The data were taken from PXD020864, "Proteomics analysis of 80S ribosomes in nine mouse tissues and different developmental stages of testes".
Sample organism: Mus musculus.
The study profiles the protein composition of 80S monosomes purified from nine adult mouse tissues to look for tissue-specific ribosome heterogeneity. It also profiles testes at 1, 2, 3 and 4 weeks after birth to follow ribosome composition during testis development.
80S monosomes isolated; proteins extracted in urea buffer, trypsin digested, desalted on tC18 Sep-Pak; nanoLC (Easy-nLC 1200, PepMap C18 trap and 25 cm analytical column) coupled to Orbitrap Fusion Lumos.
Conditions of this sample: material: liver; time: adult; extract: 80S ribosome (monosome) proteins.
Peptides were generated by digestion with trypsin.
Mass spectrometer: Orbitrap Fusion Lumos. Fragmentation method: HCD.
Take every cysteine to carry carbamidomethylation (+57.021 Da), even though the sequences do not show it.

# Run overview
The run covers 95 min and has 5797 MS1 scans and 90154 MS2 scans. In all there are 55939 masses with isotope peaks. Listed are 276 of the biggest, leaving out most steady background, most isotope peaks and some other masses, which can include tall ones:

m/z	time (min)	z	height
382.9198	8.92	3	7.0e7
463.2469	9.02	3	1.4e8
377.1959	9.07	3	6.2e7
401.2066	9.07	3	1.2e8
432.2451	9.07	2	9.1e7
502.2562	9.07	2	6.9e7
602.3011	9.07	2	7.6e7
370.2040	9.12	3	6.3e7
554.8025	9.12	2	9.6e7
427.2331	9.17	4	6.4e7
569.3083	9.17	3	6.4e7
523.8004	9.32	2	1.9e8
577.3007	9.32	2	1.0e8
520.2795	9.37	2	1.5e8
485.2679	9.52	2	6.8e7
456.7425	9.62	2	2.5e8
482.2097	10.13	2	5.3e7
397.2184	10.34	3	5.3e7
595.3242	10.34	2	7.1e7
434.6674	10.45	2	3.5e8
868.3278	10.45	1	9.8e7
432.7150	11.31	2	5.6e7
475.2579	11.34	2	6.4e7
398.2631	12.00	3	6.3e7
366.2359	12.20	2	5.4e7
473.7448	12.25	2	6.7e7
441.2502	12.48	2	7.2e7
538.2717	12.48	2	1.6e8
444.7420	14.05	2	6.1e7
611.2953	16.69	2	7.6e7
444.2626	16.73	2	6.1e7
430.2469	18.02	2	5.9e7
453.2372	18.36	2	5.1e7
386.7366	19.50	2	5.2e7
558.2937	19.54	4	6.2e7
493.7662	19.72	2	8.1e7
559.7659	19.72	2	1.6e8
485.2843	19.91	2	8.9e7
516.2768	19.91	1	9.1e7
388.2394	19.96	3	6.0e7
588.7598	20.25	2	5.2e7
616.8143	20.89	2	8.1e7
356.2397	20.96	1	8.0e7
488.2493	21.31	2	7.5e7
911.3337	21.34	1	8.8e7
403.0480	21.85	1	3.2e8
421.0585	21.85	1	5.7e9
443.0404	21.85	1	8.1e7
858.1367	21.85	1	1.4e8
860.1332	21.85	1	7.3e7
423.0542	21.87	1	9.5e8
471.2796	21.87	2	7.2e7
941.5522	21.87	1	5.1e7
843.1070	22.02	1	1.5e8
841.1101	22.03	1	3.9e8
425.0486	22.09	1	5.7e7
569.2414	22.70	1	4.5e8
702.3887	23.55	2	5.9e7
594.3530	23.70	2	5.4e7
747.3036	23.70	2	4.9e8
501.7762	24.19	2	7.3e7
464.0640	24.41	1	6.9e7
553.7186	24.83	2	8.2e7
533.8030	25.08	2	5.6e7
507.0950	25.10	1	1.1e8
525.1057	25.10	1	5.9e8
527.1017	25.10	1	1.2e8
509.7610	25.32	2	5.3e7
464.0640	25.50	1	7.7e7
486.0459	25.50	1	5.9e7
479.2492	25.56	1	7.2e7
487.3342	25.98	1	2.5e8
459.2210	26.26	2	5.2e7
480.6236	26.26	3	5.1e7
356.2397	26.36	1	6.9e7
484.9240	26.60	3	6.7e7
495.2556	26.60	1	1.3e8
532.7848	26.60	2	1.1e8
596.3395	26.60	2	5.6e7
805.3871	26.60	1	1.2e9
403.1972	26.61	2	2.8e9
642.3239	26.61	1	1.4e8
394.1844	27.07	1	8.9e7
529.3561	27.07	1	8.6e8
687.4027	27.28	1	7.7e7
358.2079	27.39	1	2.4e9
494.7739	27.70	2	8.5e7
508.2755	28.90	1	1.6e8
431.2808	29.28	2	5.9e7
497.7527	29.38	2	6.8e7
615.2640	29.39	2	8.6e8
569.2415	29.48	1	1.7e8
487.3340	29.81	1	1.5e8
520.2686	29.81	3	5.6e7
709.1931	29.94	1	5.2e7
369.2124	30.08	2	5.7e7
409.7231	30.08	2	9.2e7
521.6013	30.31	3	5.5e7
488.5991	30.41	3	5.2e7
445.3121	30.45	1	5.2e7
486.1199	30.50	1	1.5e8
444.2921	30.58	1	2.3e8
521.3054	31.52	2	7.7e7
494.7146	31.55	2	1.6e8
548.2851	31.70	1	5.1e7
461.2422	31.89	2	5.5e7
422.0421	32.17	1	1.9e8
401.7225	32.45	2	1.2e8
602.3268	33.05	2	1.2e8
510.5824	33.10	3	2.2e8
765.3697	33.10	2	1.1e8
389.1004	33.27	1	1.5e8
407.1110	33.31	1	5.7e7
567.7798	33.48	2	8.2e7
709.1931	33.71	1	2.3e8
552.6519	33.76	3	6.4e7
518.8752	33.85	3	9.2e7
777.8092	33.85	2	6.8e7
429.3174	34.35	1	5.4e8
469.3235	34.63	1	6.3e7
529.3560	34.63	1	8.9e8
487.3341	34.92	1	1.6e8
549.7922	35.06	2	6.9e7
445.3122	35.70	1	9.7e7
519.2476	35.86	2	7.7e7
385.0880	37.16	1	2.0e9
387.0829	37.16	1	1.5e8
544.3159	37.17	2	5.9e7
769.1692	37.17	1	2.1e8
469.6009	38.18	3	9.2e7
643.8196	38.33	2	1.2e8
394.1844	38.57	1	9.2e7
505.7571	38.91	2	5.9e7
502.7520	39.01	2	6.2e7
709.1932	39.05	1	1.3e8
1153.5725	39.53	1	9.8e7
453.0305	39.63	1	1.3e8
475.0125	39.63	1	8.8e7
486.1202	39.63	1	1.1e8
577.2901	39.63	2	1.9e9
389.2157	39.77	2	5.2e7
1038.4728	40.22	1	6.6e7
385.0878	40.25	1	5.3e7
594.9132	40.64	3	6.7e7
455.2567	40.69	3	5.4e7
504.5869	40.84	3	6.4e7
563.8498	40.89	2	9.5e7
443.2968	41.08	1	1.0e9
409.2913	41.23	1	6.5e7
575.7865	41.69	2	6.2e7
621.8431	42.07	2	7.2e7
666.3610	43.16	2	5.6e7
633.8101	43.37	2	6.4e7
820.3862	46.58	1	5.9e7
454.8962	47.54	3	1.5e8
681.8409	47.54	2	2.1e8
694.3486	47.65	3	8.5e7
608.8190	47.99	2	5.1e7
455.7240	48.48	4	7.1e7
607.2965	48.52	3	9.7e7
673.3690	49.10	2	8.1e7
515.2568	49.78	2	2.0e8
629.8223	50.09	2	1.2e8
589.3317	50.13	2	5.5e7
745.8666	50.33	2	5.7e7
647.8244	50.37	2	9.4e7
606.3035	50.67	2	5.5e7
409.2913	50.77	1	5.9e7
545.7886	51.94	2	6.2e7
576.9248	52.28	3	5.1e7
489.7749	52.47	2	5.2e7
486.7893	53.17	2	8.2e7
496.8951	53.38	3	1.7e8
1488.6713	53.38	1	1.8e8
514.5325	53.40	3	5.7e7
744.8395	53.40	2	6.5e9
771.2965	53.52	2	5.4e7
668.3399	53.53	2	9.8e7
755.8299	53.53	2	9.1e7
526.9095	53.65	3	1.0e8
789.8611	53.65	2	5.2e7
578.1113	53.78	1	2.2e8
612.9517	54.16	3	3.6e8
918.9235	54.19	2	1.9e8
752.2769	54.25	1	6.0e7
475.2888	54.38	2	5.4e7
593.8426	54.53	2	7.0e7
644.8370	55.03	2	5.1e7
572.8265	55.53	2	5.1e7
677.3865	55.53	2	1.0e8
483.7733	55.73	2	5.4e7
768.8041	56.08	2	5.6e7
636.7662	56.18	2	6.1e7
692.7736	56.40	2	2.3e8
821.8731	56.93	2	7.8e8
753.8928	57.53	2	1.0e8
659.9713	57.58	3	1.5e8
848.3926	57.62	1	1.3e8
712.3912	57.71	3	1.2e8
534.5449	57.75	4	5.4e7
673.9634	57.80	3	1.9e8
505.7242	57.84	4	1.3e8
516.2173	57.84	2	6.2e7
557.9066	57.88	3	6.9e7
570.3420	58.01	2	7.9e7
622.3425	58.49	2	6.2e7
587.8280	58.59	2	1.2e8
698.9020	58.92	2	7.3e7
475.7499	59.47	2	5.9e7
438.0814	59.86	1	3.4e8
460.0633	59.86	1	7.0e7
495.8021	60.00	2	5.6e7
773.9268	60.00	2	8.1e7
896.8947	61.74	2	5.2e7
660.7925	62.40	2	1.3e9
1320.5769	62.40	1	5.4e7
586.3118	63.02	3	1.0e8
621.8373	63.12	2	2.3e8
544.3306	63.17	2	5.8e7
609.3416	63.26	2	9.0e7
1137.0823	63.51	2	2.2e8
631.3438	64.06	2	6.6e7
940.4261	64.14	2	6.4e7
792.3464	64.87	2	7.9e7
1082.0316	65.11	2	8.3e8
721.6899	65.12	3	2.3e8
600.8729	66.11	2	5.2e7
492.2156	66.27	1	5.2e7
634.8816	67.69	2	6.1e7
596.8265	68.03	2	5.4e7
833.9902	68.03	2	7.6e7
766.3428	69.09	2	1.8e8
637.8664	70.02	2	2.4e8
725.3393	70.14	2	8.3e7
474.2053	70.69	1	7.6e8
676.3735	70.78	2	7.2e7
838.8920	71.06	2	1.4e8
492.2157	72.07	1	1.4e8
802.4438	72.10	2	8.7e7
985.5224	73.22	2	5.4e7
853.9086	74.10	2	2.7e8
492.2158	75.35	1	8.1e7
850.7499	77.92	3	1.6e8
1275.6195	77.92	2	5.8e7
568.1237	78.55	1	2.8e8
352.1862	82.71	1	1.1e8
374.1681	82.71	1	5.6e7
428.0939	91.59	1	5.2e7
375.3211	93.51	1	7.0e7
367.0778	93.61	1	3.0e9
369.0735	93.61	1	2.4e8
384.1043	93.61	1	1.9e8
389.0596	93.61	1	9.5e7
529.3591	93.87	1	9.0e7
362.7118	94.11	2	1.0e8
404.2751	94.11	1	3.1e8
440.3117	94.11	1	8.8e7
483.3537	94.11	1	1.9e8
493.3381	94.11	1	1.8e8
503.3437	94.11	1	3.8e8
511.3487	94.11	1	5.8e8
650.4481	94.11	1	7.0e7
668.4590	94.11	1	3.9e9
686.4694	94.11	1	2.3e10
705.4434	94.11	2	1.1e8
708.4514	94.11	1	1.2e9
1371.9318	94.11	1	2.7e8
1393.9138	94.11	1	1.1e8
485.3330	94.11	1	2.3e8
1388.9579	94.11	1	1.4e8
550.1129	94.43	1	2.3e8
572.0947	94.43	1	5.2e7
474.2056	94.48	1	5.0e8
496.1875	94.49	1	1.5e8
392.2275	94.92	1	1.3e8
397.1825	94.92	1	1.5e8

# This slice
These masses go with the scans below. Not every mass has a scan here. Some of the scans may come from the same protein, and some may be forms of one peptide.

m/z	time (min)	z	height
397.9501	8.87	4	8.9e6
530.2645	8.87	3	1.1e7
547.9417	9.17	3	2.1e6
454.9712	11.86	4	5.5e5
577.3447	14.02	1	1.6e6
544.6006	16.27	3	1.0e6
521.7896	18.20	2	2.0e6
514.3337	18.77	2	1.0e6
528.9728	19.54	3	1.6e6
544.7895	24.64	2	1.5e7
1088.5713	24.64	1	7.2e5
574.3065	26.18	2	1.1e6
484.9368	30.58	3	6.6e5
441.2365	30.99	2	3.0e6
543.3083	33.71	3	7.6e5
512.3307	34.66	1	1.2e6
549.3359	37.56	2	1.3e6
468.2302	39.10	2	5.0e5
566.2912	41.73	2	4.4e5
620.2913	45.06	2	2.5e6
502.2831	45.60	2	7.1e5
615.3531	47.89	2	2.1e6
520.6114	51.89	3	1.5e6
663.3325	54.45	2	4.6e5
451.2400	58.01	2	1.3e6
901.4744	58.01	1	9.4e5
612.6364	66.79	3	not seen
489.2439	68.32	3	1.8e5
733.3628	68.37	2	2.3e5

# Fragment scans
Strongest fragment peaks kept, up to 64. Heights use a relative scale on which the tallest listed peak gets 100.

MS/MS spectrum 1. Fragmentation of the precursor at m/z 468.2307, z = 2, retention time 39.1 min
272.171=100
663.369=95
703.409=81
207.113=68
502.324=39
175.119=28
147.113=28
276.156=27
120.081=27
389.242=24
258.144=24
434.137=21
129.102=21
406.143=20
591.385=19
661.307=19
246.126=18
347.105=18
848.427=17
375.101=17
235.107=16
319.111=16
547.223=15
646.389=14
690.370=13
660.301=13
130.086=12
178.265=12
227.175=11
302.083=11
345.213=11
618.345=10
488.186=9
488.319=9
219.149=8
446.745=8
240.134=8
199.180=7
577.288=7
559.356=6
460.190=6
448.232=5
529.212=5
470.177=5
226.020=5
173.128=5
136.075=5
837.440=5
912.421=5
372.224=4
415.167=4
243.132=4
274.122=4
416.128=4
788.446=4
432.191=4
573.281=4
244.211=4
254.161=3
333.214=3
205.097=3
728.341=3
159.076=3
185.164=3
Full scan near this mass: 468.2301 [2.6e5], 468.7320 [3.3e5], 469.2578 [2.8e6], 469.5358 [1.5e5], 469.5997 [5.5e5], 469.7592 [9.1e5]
Assignments: {"129.10": "y1-H2O", "130.09": "y1-NH3", "147.11": "y1", "258.14": "y2-H2O", "276.16": "y2", "389.24": "y3", "406.14": "a3", "416.13": "b3-H2O", "434.14": "b3", "502.32": "y4", "529.21": "b4-H2O", "547.22": "b4", "660.30": "b5"}
Putative peptide: [+43.0058]-DQM[+15.9949]ILEK
Estimated probability: 90%
Protein: Protein FAM76A (Fam76a, Q922G2) (or a close relative)

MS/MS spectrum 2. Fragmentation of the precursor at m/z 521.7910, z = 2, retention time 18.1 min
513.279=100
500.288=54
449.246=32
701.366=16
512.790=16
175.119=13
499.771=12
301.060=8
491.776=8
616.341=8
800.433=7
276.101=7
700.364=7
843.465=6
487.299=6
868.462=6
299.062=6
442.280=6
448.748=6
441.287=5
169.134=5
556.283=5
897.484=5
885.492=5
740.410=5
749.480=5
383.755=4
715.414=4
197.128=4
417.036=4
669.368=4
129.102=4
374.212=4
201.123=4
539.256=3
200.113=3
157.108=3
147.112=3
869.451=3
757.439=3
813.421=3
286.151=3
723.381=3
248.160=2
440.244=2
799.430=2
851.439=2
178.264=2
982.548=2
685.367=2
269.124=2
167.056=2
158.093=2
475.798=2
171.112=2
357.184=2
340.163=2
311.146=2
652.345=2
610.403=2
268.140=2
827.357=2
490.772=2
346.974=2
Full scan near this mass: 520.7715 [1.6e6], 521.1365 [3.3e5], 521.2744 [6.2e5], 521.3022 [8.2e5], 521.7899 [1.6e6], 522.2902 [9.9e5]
Assignments: {"157.11": "y1-H2O", "158.09": "y1-NH3", "175.12": "y1", "200.11": "b1", "286.15": "y2-NH3", "311.15": "b2-NH3", "357.18": "y3-NH3", "374.21": "y3", "487.30": "y4", "512.79": "p-H2O++", "513.28": "p-NH3++", "539.26": "b4-NH3", "556.28": "b4", "616.34": "y5", "652.35": "b5-NH3", "669.37": "b5", "715.41": "y6", "723.38": "b6-NH3", "740.41": "b6", "843.47": "y7", "851.44": "b7-NH3", "868.46": "b7"}
Putative peptide: [+43.0058]-RQVEIAQR
Estimated probability: 85%
Runners-up: something else, 15%
Protein: Argininosuccinate synthase (Ass1, P16460)

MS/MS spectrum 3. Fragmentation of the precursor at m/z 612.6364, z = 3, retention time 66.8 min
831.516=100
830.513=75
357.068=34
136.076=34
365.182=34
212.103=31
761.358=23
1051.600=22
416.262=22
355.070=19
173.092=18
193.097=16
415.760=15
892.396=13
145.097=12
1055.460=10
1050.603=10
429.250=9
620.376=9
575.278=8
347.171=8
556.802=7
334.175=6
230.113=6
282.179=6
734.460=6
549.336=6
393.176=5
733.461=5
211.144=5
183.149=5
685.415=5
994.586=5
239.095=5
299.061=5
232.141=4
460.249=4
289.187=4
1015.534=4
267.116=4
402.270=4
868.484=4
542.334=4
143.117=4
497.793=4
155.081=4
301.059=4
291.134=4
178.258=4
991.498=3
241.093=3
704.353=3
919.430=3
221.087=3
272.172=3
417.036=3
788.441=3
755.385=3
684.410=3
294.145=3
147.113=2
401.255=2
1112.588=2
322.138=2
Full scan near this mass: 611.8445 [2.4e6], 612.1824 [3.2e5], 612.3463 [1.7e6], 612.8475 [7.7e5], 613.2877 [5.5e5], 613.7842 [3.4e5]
Assignments: no assignments
Putative peptide: unknown

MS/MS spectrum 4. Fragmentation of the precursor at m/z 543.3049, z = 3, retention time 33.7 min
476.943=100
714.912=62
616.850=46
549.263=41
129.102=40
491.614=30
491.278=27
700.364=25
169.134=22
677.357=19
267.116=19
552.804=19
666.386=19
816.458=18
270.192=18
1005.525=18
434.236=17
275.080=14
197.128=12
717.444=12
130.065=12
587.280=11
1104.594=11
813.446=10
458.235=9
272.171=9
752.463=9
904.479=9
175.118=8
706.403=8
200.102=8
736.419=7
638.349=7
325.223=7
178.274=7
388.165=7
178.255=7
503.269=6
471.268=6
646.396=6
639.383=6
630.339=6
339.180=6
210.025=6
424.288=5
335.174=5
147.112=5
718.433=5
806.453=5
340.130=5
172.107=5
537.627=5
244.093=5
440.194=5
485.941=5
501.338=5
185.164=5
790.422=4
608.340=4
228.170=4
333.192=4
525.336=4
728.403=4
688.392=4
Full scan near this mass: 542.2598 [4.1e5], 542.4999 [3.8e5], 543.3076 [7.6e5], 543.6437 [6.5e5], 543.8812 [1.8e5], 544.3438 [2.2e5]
Assignments: {"172.11": "a2", "175.12": "y1", "200.10": "b2", "325.22": "internal-PVK", "339.18": "y6++", "424.29": "internal-VPVK", "434.24": "y4", "476.94": "y13+++", "503.27": "y9++", "525.34": "internal-PVKVT", "537.63": "p-NH3+++", "549.26": "y5", "552.80": "y10++", "608.34": "y11-NH3++", "616.85": "y11++", "639.38": "internal-PVKVTN", "666.39": "y12++", "677.36": "y6", "706.40": "y13-NH3++", "714.91": "y13++", "904.48": "y8", "1005.53": "y9", "1104.59": "y10"}
Putative peptide: [+43.0058]-GVPVKVTNIKDGTTR
Estimated probability: 80%
Runners-up: something else, 20%
Protein: Argininosuccinate synthase (Ass1, P16460), if the peptide is right

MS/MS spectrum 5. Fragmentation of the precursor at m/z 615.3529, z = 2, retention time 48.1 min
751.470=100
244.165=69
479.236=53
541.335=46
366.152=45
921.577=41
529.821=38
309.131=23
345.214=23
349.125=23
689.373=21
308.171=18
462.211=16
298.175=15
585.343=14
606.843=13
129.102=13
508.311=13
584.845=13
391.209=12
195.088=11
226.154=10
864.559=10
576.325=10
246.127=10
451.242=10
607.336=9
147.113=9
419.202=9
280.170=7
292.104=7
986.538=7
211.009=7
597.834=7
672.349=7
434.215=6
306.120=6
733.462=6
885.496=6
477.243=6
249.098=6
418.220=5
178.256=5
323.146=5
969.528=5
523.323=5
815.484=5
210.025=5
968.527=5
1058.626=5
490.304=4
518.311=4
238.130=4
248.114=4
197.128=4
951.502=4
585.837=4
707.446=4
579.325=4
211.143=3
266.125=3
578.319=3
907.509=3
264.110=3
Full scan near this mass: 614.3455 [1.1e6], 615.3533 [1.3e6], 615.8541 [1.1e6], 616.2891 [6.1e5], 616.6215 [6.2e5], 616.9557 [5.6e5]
Assignments: {"129.10": "y1-H2O", "147.11": "y1", "195.09": "internal-HG", "197.13": "internal-PV", "211.14": "internal-IP", "226.15": "y2-H2O", "244.17": "y2", "292.10": "b2-NH3", "298.18": "internal-PVT", "308.17": "internal-HGI", "309.13": "b2", "345.21": "y3", "349.13": "b3-NH3", "366.15": "b3", "451.24": "a4", "462.21": "b4-NH3", "479.24": "b4", "508.31": "internal-PIPVT", "523.32": "y5-H2O", "529.82": "y10++", "541.34": "y5", "606.84": "p-NH3++", "672.35": "b6-NH3", "689.37": "b6", "733.46": "y7-H2O", "751.47": "y7", "864.56": "y8", "885.50": "b8", "921.58": "y9", "968.53": "b9-H2O", "969.53": "b9-H2O M+1", "986.54": "b9", "1058.63": "y10"}
Putative peptide: [+43.0058]-QHGIPIPVTPK
Estimated probability: 85%
Runners-up: something else, 15%
Protein: Argininosuccinate synthase (Ass1, P16460)

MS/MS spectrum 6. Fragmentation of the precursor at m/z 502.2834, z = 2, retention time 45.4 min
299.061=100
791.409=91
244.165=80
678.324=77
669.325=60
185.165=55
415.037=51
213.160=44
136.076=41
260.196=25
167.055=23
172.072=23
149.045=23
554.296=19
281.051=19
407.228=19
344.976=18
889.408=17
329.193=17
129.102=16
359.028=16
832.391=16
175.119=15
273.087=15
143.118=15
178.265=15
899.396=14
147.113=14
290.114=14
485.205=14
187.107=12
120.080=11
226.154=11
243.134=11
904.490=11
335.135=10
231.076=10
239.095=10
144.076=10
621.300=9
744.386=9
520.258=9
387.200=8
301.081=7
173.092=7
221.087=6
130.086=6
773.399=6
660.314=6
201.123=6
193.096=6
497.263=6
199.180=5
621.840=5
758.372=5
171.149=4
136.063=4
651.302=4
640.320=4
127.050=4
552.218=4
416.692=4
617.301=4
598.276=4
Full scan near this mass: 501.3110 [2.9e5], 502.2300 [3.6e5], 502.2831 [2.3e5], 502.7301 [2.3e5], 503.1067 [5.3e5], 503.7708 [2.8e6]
Assignments: {"175.12": "y1", "185.17": "a2", "213.16": "b2", "290.11": "internal-GTM", "387.20": "y7-H2O++", "520.26": "y4", "621.30": "y5", "660.31": "y6-H2O", "678.32": "y6", "773.40": "y7-H2O", "791.41": "y7", "904.49": "y8"}
Putative peptide: VLIGTMVDR
Estimated probability: 99%
Protein: Argininosuccinate lyase (Asl, Q91YI0)
Probable co-eluting peptide: NGYDFYPK, 2+, precursor 502.23. Ions: y1 147.11, b2 172.07, y2 244.17, b3 335.14, y3 407.23, y4 554.30, y5 669.33, y6 832.39, y7 889.41

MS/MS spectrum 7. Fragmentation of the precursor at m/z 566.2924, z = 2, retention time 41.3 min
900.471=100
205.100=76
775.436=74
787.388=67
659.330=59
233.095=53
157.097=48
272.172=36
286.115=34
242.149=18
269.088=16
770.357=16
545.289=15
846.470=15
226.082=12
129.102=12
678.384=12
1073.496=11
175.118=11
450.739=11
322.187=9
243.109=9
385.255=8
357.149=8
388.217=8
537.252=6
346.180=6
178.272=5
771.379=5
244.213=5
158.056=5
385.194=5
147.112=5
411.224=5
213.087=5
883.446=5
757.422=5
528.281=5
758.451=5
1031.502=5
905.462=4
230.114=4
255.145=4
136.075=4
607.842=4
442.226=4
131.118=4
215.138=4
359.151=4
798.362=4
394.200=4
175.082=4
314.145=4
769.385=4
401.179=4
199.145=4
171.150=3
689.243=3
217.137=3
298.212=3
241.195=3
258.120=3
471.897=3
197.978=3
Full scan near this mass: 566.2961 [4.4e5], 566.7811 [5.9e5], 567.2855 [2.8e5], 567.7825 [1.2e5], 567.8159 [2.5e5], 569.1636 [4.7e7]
Assignments: {"129.10": "y1-H2O", "136.08": "imm Y", "147.11": "y1", "158.06": "b1", "258.12": "a2", "269.09": "b2-NH3", "286.12": "b2", "357.15": "b3", "388.22": "y7++", "394.20": "y3-NH3", "411.22": "y3", "528.28": "internal-PPGLY", "678.38": "y6", "757.42": "y7-H2O", "775.44": "y7", "846.47": "y8"}
Putative peptide: [+43.0058]-NQAPPGLYTK
Estimated probability: 85%
Runners-up: something else, 15%
Protein: Argininosuccinate synthase (Ass1, P16460)

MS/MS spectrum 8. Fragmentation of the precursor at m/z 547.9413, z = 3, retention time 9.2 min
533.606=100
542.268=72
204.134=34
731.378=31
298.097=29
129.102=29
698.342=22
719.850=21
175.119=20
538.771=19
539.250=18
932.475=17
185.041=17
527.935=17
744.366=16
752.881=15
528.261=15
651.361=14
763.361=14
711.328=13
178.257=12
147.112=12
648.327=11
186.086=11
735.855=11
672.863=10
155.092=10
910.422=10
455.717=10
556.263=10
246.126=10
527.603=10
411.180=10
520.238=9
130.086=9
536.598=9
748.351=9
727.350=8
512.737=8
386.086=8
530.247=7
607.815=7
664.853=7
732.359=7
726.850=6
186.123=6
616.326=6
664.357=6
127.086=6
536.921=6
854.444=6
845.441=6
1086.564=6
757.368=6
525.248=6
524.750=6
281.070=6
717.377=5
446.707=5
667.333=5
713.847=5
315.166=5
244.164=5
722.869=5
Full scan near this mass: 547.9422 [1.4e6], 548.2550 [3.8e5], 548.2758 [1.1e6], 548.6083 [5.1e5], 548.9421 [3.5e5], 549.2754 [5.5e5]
Assignments: {"129.10": "y1-H2O", "130.09": "y1-NH3", "147.11": "y1", "186.12": "y2-H2O", "204.13": "y2", "298.10": "b2", "315.17": "y3-H2O", "411.18": "b3", "539.25": "b4", "542.27": "p-NH3+++", "607.82": "y10-NH3++", "616.33": "y10++", "664.36": "y11-NH3++", "664.85": "y11-NH3++ M+1", "672.86": "y11++", "711.33": "b11-NH3++", "717.38": "y6", "719.85": "b11++", "744.37": "y12-NH3++", "748.35": "b12++", "752.88": "y12++", "845.44": "y7", "932.48": "y8", "1086.56": "y9-NH3"}
Putative peptide: HCIQK[+43.0058]SQERVEGK
Estimated probability: 85%
Runners-up: something else, 15%
Protein: Argininosuccinate synthase (Ass1, P16460)

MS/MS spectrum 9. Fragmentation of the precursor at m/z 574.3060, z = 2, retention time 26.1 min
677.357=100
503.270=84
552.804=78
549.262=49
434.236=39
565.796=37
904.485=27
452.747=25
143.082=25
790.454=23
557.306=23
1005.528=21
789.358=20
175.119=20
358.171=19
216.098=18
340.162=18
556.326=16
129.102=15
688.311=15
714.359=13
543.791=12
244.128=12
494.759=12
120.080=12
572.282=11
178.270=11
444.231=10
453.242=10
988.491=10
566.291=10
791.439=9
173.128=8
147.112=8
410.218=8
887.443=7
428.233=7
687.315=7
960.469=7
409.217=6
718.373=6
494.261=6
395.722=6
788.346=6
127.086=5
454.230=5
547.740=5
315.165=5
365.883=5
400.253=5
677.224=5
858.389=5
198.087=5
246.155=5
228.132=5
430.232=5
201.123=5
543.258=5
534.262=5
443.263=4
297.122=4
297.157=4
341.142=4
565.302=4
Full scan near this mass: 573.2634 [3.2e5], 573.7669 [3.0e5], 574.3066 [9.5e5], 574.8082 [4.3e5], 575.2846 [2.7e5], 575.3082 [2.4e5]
Assignments: {"143.08": "b1", "175.12": "y1", "198.09": "internal-TN-H2O", "216.10": "internal-TN", "228.13": "internal-NI", "244.13": "b2", "340.16": "b3-H2O", "341.14": "b3-NH3", "358.17": "b3", "395.72": "y7++", "434.24": "y4", "444.23": "y8-NH3++", "452.75": "y8++", "453.24": "b4-H2O", "454.23": "b4-NH3", "494.26": "y9-H2O++", "494.76": "y9-NH3++", "503.27": "y9++", "549.26": "y5", "565.30": "p-H2O++", "565.80": "p-NH3++", "677.36": "y6", "790.45": "y7", "904.49": "y8", "988.49": "y9-NH3", "1005.53": "y9"}
Putative peptide: [+43.0058]-VTNIKDGTTR
Estimated probability: 85%
Runners-up: something else, 15%
Protein: Argininosuccinate synthase (Ass1, P16460)

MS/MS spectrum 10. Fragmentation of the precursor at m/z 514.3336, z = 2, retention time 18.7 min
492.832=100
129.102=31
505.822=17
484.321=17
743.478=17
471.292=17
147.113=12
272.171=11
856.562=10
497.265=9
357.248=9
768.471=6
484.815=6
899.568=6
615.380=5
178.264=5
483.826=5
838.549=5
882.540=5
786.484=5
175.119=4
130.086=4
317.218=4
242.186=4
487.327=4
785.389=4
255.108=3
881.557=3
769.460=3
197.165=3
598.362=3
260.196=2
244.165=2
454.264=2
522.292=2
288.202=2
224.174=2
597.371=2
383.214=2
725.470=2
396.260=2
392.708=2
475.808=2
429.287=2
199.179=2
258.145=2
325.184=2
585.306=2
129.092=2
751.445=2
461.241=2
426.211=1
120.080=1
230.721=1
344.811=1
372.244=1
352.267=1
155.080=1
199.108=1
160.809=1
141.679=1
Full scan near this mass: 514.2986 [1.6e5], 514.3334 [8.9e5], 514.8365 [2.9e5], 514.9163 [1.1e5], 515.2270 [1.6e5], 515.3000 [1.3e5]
Assignments: {"129.10": "y1-H2O", "130.09": "y1-NH3", "147.11": "y1", "242.19": "y2-H2O", "244.17": "y5++", "260.20": "y2", "317.22": "y3", "372.24": "y7++", "396.26": "b3-NH3", "487.33": "y5", "505.82": "p-NH3++", "598.36": "b5", "615.38": "y6", "743.48": "y7", "751.45": "b7-NH3", "768.47": "b7", "856.56": "y8", "881.56": "b8"}
Putative peptide: K[+43.0058]IKQGLGLK
Estimated probability: 50%
Runners-up: [+43.0058]-KIKQGLGLK, 35%; something else, 15%
Localization is not certain.
Protein: Argininosuccinate synthase (Ass1, P16460)

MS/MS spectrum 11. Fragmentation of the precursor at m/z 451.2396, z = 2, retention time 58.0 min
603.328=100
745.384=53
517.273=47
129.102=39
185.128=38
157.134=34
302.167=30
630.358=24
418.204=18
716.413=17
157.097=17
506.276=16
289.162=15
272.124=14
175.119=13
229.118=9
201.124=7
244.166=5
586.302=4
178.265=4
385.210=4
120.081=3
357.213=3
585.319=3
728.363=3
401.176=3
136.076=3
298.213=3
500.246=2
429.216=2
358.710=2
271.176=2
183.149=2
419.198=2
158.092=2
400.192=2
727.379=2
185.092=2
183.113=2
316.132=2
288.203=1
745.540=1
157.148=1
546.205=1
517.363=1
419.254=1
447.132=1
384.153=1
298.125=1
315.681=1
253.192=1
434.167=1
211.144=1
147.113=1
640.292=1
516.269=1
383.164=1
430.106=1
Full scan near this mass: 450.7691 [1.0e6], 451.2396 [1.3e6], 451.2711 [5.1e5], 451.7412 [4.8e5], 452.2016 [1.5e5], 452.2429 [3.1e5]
Assignments: {"129.10": "a1", "157.10": "b1", "158.09": "y1-NH3", "175.12": "y1", "201.12": "internal-DI-CO", "229.12": "internal-DI", "272.12": "b2", "289.16": "y2", "315.68": "y5++", "357.21": "a3", "385.21": "b3", "400.19": "y3-H2O", "401.18": "y3-NH3", "418.20": "y3", "500.25": "y4-NH3", "517.27": "y4", "630.36": "y5", "727.38": "y6-H2O", "728.36": "y6-NH3", "745.38": "y6"}
Putative peptide: [+43.0058]-IDIVENR
Estimated probability: 85%
Runners-up: something else, 15%
Protein: Argininosuccinate synthase (Ass1, P16460)

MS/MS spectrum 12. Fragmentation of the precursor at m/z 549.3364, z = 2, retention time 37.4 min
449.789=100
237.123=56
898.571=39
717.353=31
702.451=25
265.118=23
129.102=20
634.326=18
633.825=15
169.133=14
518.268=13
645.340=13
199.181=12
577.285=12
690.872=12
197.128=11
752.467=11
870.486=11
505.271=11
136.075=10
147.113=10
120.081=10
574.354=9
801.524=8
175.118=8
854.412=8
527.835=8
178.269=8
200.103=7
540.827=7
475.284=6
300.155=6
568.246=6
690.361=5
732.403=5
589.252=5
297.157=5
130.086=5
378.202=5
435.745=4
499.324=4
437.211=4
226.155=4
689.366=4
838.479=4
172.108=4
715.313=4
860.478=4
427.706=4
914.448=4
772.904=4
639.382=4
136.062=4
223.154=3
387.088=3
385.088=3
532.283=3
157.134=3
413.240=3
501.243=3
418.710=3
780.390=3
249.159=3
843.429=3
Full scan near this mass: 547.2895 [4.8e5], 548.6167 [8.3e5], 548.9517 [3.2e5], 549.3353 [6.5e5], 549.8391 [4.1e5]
Assignments: {"129.10": "y1-H2O", "130.09": "y1-NH3", "147.11": "y1", "172.11": "a2", "200.10": "b2", "297.16": "b3", "449.79": "y8++", "475.28": "y4", "499.32": "y9++", "540.83": "p-NH3++", "574.35": "y5", "639.38": "internal-PVKVTN", "702.45": "y6", "801.52": "y7", "838.48": "b8", "898.57": "y8"}
Putative peptide: [+43.0058]-GVPVKVTNIK
Estimated probability: 85%
Runners-up: something else, 15%
Protein: Argininosuccinate synthase (Ass1, P16460)

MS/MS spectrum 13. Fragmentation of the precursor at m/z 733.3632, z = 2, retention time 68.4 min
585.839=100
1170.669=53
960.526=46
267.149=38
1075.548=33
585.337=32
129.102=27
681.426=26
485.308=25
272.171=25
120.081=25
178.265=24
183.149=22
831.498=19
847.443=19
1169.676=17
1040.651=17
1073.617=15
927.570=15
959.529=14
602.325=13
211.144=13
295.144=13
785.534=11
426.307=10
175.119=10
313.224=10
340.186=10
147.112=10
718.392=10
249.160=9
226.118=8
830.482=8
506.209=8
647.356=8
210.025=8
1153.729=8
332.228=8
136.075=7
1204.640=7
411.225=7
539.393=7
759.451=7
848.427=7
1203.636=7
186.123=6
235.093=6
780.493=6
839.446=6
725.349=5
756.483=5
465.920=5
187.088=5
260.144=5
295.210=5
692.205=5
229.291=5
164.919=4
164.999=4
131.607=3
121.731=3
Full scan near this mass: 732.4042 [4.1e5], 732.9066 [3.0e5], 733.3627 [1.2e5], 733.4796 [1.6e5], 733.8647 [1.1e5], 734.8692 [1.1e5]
Assignments: {"175.12": "y1", "235.09": "a2", "506.21": "b4", "602.33": "y10++", "647.36": "y5", "718.39": "y6", "847.44": "y7", "960.53": "y8", "1075.55": "y9", "1203.64": "y10", "1204.64": "y10 M+1"}
Putative peptide: MMKDLEALMLDR
Estimated probability: 99%
Protein: Phosphoglucomutase-1 (Pgm1, Q9D0F9)
Probable co-eluting peptide: KAIIIFVPVPQLK, 2+, precursor 733.48. Ions: y1 147.11, b3 313.22, b4 426.31, y4 485.31, b5 539.39, b7 785.53, y8 927.57, y9 1040.65

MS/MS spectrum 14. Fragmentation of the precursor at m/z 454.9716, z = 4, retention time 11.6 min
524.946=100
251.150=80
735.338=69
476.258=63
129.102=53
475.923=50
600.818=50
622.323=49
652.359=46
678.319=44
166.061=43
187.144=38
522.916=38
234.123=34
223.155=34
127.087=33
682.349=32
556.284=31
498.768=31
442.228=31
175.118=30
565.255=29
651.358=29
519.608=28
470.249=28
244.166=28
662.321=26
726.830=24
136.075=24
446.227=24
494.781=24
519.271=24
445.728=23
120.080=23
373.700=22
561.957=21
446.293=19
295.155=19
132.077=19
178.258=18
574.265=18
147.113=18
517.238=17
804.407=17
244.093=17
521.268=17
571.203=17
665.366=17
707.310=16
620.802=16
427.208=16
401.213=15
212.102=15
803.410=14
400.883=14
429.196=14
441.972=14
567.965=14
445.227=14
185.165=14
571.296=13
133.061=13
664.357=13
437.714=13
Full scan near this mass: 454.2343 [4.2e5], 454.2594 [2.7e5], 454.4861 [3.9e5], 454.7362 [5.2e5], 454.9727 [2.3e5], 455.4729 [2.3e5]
Assignments: {"175.12": "y1", "223.16": "a2", "251.15": "b2", "295.16": "y7+++", "373.70": "y6++", "442.23": "y7++", "498.77": "y8++", "522.92": "y13+++", "556.28": "y9++", "571.20": "internal-PNDED", "620.80": "y10++", "678.32": "y11++", "726.83": "y12-NH3++", "735.34": "y12++"}
Putative peptide: LHPNDEDIHTANERR
Estimated probability: 99%
Protein: Argininosuccinate lyase (Asl, Q91YI0)

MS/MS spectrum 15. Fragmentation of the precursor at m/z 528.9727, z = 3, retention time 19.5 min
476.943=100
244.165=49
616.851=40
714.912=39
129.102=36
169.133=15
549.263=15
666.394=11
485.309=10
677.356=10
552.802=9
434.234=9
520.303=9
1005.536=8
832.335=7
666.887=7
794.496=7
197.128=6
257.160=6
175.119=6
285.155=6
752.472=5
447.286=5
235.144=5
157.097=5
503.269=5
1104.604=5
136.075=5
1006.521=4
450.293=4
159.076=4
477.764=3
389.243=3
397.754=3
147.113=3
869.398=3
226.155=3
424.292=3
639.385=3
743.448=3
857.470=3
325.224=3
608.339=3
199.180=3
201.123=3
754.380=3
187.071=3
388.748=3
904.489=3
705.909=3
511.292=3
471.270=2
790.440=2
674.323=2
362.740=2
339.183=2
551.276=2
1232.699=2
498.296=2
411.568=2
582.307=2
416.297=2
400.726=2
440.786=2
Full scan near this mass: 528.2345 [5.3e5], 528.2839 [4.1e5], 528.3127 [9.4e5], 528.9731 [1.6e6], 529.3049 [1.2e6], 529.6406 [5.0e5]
Against scan 9, the neutral mass is about 437.30 Da heavier. The peaks in common include that scan's y1, y4, y5, y6, y7, y8, y9 and y9++.
Assignments: {"129.10": "a2", "157.10": "b2", "175.12": "y1", "226.16": "a3", "325.22": "internal-PVK", "339.18": "y6++", "424.29": "internal-VPVK", "434.23": "y4", "476.94": "y13+++", "503.27": "y9++", "549.26": "y5", "552.80": "y10++", "608.34": "y11-NH3++", "616.85": "y11++", "639.39": "internal-PVKVTN", "666.39": "y12++", "677.36": "y6", "705.91": "b14++", "714.91": "y13++", "790.44": "y7", "904.49": "y8", "1005.54": "y9", "1104.60": "y10", "1232.70": "y11"}
Putative peptide: GVPVKVTNIKDGTTR
Estimated probability: 99%
Protein: Argininosuccinate synthase (Ass1, P16460)

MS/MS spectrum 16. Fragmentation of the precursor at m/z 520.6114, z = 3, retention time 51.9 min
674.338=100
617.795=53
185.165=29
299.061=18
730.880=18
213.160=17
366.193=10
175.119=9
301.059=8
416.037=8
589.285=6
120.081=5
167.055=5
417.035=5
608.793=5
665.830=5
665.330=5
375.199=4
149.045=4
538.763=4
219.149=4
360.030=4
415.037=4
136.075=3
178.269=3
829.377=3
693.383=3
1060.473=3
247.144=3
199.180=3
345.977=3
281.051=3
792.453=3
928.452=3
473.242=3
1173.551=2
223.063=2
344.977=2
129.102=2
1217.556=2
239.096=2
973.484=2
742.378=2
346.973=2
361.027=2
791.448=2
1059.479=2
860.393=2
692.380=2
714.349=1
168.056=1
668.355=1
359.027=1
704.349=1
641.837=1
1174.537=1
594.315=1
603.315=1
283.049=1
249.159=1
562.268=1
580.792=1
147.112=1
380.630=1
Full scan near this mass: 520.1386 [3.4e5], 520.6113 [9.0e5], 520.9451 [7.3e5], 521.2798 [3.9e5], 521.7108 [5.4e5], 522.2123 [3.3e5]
Assignments: {"175.12": "y1", "185.17": "a2", "213.16": "b2", "366.19": "y6++", "375.20": "y3", "473.24": "y8++", "538.76": "y9++", "589.29": "y10++", "608.79": "y11-H2O++", "617.80": "y11++", "665.33": "y12-H2O++", "665.83": "y12-NH3++", "674.34": "y12++", "714.35": "y6-NH3", "730.88": "y13++", "829.38": "y7-NH3", "928.45": "y8-NH3", "1059.48": "y9-NH3", "1217.56": "y11-NH3"}
Putative peptide: VLIGTMVDRAEAER
Estimated probability: 99%
Protein: Argininosuccinate lyase (Asl, Q91YI0)

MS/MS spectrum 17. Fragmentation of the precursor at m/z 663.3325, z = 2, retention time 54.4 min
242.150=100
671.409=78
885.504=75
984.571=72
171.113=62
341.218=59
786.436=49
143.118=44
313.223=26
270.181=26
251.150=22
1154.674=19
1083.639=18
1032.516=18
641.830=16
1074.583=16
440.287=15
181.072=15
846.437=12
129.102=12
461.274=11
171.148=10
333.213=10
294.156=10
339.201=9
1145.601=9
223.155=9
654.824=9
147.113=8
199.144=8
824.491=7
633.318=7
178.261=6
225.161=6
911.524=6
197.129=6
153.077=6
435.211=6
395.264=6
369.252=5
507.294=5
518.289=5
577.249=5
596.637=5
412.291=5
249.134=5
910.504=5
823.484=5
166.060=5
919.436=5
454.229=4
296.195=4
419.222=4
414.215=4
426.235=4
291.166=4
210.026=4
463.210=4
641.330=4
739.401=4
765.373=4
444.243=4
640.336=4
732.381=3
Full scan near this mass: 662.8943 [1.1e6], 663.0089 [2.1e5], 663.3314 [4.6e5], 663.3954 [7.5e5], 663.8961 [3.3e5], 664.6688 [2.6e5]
Assignments: {"129.10": "y1-H2O", "147.11": "y1", "153.08": "a1", "181.07": "b1", "291.17": "y3", "294.16": "b2", "419.22": "y4", "454.23": "b7++", "518.29": "y5", "577.25": "b4-NH3", "633.32": "y6", "654.82": "p-NH3++", "732.38": "y7", "846.44": "y8", "1032.52": "y9", "1145.60": "y10"}
Putative peptide: [+43.0058]-HLWNVDVQGSK
Estimated probability: 40%
Runners-up: something else, 60%
Protein: Argininosuccinate lyase (Asl, Q91YI0), if the peptide is right

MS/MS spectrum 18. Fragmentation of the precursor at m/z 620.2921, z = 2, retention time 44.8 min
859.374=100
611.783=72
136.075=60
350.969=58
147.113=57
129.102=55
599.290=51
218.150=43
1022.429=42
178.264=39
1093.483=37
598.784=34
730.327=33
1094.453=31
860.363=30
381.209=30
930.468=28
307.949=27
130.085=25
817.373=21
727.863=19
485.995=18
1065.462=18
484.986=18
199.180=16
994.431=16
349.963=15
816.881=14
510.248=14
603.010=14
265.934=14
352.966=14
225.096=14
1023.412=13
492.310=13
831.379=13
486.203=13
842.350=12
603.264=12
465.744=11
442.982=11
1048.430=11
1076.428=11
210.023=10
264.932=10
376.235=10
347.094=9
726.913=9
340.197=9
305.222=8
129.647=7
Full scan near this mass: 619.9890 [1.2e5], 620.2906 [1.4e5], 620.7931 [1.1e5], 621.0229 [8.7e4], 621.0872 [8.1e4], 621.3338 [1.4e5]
Assignments: {"129.10": "y1-H2O", "130.09": "y1-NH3", "136.08": "imm Y", "147.11": "y1", "218.15": "y2", "381.21": "y3", "486.20": "b4", "510.25": "y4", "599.29": "b5", "611.78": "p-NH3++", "730.33": "b6", "831.38": "a7", "842.35": "b7-NH3", "859.37": "b7", "1022.43": "b8", "1076.43": "b9-NH3", "1093.48": "b9"}
Putative peptide: [+43.0058]-GRNDLMEYAK
Estimated probability: 60%
Runners-up: something else, 40%
Protein: Argininosuccinate synthase (Ass1, P16460), if the peptide is right

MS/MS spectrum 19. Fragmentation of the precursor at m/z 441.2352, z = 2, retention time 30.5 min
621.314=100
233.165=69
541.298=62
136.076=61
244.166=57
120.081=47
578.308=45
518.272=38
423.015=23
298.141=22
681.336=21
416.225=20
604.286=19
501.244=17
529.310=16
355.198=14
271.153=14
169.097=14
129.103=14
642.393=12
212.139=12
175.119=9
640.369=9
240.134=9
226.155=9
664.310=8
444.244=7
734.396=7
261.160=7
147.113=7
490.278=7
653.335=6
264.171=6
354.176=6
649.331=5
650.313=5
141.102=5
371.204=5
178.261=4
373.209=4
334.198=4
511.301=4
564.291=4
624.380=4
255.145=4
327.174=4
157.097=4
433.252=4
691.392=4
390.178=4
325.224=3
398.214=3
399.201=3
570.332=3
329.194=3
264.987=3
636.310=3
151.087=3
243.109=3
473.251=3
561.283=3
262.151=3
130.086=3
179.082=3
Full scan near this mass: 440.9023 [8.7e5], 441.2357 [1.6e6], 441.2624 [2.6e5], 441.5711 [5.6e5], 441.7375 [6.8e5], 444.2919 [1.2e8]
Assignments: {"120.08": "imm F", "175.12": "y1", "233.17": "a2", "261.16": "b2", "262.15": "y2", "390.18": "internal-MK[+43.0058]S", "416.23": "y3-NH3", "433.25": "y3", "473.25": "internal-IGMK[+43.0058]", "564.29": "y4", "604.29": "y5-NH3", "621.31": "y5", "734.40": "y6"}
Putative peptide: FIGMK[+43.0058]SR
Estimated probability: 90%
Protein: Argininosuccinate synthase (Ass1, P16460)

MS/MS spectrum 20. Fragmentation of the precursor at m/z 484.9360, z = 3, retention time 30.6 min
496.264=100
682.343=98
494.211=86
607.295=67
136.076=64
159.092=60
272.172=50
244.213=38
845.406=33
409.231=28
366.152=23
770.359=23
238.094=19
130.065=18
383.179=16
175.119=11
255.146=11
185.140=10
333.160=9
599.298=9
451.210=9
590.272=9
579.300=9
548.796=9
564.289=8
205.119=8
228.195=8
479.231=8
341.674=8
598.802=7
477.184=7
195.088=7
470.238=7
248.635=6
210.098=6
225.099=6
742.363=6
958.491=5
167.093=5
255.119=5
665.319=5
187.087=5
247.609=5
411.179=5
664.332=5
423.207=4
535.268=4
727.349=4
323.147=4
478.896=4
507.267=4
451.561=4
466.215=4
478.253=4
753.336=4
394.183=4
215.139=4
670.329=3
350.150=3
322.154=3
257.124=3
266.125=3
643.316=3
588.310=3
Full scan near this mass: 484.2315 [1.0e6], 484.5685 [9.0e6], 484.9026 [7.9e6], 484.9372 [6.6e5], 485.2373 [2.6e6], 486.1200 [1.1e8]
Assignments: no assignments
Putative peptide: unknown

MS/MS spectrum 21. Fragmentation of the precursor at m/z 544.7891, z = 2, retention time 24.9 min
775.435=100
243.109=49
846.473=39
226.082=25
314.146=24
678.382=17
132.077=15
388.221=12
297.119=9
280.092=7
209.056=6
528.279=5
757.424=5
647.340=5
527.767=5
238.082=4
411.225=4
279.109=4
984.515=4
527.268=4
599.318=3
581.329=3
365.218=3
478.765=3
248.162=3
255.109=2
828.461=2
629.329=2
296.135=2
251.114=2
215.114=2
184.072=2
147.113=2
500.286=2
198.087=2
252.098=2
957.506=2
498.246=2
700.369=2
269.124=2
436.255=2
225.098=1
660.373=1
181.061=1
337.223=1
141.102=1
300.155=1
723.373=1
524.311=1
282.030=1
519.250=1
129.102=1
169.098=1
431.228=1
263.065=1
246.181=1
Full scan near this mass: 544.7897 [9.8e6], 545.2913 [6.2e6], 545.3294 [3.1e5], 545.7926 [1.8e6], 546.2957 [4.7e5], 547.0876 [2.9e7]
Compared with scan 7, the neutral mass is about 43.01 Da lighter. Shared peaks include that scan's y1, y3, y6, y7, y7++ and y8. Shifted by that mass: that scan's b2 to 243.11, b3 to 314.15.
Assignments: {"129.10": "y1-H2O", "141.10": "internal-AP-CO", "147.11": "y1", "169.10": "internal-AP", "215.11": "a2", "225.10": "b2-H2O", "226.08": "b2-NH3", "243.11": "b2", "248.16": "y2", "296.14": "b3-H2O", "297.12": "b3-NH3", "314.15": "b3", "365.22": "internal-PPGL", "388.22": "y7++", "411.23": "y3", "431.23": "internal-PGLY", "478.77": "y9-H2O++", "524.31": "y4", "528.28": "internal-PPGLY", "581.33": "y5", "629.33": "internal-PPGLYT", "660.37": "y6-H2O", "678.38": "y6", "757.42": "y7-H2O", "775.44": "y7", "828.46": "y8-H2O", "846.47": "y8", "957.51": "y9-NH3"}
Putative peptide: NQAPPGLYTK
Estimated probability: 99%
Protein: Argininosuccinate synthase (Ass1, P16460)

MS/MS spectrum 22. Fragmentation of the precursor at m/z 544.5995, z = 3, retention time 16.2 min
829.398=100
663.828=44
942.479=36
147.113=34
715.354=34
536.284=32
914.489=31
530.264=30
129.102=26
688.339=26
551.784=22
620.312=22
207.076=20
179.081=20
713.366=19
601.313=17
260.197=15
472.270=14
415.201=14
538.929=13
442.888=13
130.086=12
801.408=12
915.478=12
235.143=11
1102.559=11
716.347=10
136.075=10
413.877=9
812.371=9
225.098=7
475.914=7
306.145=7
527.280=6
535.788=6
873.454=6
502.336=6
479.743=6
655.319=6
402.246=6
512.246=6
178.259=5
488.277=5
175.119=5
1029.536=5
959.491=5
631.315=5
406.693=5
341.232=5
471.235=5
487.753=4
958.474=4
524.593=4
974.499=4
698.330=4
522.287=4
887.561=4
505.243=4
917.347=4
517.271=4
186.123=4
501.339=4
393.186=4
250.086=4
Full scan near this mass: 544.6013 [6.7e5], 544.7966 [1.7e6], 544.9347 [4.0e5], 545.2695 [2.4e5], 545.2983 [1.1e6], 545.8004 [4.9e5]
Assignments: {"136.08": "imm Y", "175.12": "y1", "179.08": "a1", "207.08": "b1", "306.15": "b2", "402.25": "y3", "413.88": "y12+++", "442.89": "y13+++", "475.91": "y14+++", "487.75": "y9++", "517.27": "y4", "538.93": "p-NH3+++", "551.78": "y11++", "620.31": "y12++", "631.32": "y5", "655.32": "y13-NH3++", "663.83": "y13++", "688.34": "y6", "713.37": "y14++", "873.45": "y8", "974.50": "y9", "1102.56": "y11"}
Putative peptide: [+43.0058]-YVSHGATGKGNDQVR
Estimated probability: 85%
Runners-up: something else, 15%
Protein: Argininosuccinate synthase (Ass1, P16460)

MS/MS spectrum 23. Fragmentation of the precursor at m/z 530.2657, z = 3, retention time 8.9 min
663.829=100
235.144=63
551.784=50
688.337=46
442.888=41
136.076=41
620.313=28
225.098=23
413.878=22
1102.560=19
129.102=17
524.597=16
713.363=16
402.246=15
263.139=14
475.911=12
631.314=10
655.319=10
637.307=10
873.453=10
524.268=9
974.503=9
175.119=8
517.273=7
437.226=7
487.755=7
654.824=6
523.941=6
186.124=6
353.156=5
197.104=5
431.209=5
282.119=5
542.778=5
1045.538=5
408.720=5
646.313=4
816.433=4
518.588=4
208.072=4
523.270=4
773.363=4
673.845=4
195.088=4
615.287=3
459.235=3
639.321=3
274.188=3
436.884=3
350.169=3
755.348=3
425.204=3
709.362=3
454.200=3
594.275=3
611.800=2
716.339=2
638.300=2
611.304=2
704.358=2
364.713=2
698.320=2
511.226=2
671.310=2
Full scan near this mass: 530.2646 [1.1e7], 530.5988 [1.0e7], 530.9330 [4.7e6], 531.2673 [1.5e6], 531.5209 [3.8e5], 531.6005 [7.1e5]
Relative to scan 22, this peptide measures about 43.00 Da lighter. Shared peaks include scan 22's y11, y11++, y12++, y12+++, y13++, y13+++, y14++ and y14+++. Shifted by that mass: that scan's b2 to 263.14.
Assignments: {"136.08": "imm Y", "175.12": "y1", "186.12": "internal-GK", "195.09": "internal-HG", "197.10": "internal-SH-CO", "225.10": "internal-SH", "235.14": "a2", "263.14": "b2", "274.19": "y2", "282.12": "internal-SHG", "350.17": "b3", "353.16": "internal-SHGA", "402.25": "y3", "408.72": "y7++", "413.88": "y12+++", "437.23": "y8++", "442.89": "y13+++", "475.91": "y14+++", "487.76": "y9++", "517.27": "y4", "523.27": "y10++", "542.78": "y11-H2O++", "551.78": "y11++", "594.28": "b12++", "611.30": "y12-H2O++", "611.80": "y12-NH3++", "615.29": "b6", "620.31": "y12++", "631.31": "y5", "654.82": "y13-H2O++", "655.32": "y13-NH3++", "663.83": "y13++", "671.31": "y6-NH3", "688.34": "y6", "698.32": "b7-H2O", "704.36": "y14-H2O++", "713.36": "y14++", "716.34": "b7", "755.35": "b8-H2O", "773.36": "b8", "816.43": "y7", "873.45": "y8", "974.50": "y9", "1045.54": "y10", "1102.56": "y11"}
Putative peptide: YVSHGATGKGNDQVR
Estimated probability: 99%
Protein: Argininosuccinate synthase (Ass1, P16460)

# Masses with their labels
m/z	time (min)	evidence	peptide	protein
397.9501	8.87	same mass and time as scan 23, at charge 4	YVSHGATGKGNDQVR	Ass1
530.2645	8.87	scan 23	YVSHGATGKGNDQVR	Ass1
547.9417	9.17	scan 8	HCIQK[+43.0058]SQERVEGK	Ass1
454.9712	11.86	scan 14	LHPNDEDIHTANERR	Asl
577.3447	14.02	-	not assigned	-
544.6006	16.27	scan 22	[+43.0058]-YVSHGATGKGNDQVR	Ass1
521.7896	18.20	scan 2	[+43.0058]-RQVEIAQR	Ass1
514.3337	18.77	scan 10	K[+43.0058]IKQGLGLK (site uncertain)	Ass1
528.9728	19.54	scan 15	GVPVKVTNIKDGTTR	Ass1
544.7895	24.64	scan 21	NQAPPGLYTK	Ass1
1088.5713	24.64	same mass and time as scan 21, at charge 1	NQAPPGLYTK	Ass1
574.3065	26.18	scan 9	[+43.0058]-VTNIKDGTTR	Ass1
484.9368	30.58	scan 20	not assigned	-
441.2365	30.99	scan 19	FIGMK[+43.0058]SR	Ass1
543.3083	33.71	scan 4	[+43.0058]-GVPVKVTNIKDGTTR (uncertain)	Ass1, if the peptide is right
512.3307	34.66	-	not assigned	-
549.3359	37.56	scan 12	[+43.0058]-GVPVKVTNIK	Ass1
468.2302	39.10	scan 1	[+43.0058]-DQM[+15.9949]ILEK	Fam76a (or a close relative)
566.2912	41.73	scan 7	[+43.0058]-NQAPPGLYTK	Ass1
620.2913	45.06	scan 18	[+43.0058]-GRNDLMEYAK (uncertain)	Ass1, if the peptide is right
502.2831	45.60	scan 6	VLIGTMVDR	Asl
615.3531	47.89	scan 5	[+43.0058]-QHGIPIPVTPK	Ass1
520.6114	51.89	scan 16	VLIGTMVDRAEAER	Asl
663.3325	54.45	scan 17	[+43.0058]-HLWNVDVQGSK (only a guess)	Asl, if the peptide is right
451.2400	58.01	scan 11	[+43.0058]-IDIVENR	Ass1
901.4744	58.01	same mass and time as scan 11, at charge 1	[+43.0058]-IDIVENR	Ass1
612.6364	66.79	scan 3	not assigned	-
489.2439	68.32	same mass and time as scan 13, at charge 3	MMKDLEALMLDR	Pgm1
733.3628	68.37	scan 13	MMKDLEALMLDR	Pgm1

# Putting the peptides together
- Scans 2, 5, 7, 8, 9, 10, 11, 12, 15, 19, 21, 22 and 23: 11 peptides of Argininosuccinate synthase (Ass1, P16460). These scans cover residues 101-108, 113-127, 166-176, 200-209, 230-244, 266-279, 308-316 and 336-348 of its 412 residues. Scans 4 and 18 may belong here too.
- Scans 6, 14 and 16: 3 peptides of Argininosuccinate lyase (Asl, Q91YI0). These scans cover residues 81-95 and 138-151 of its 464 residues. Scan 17 may belong here too.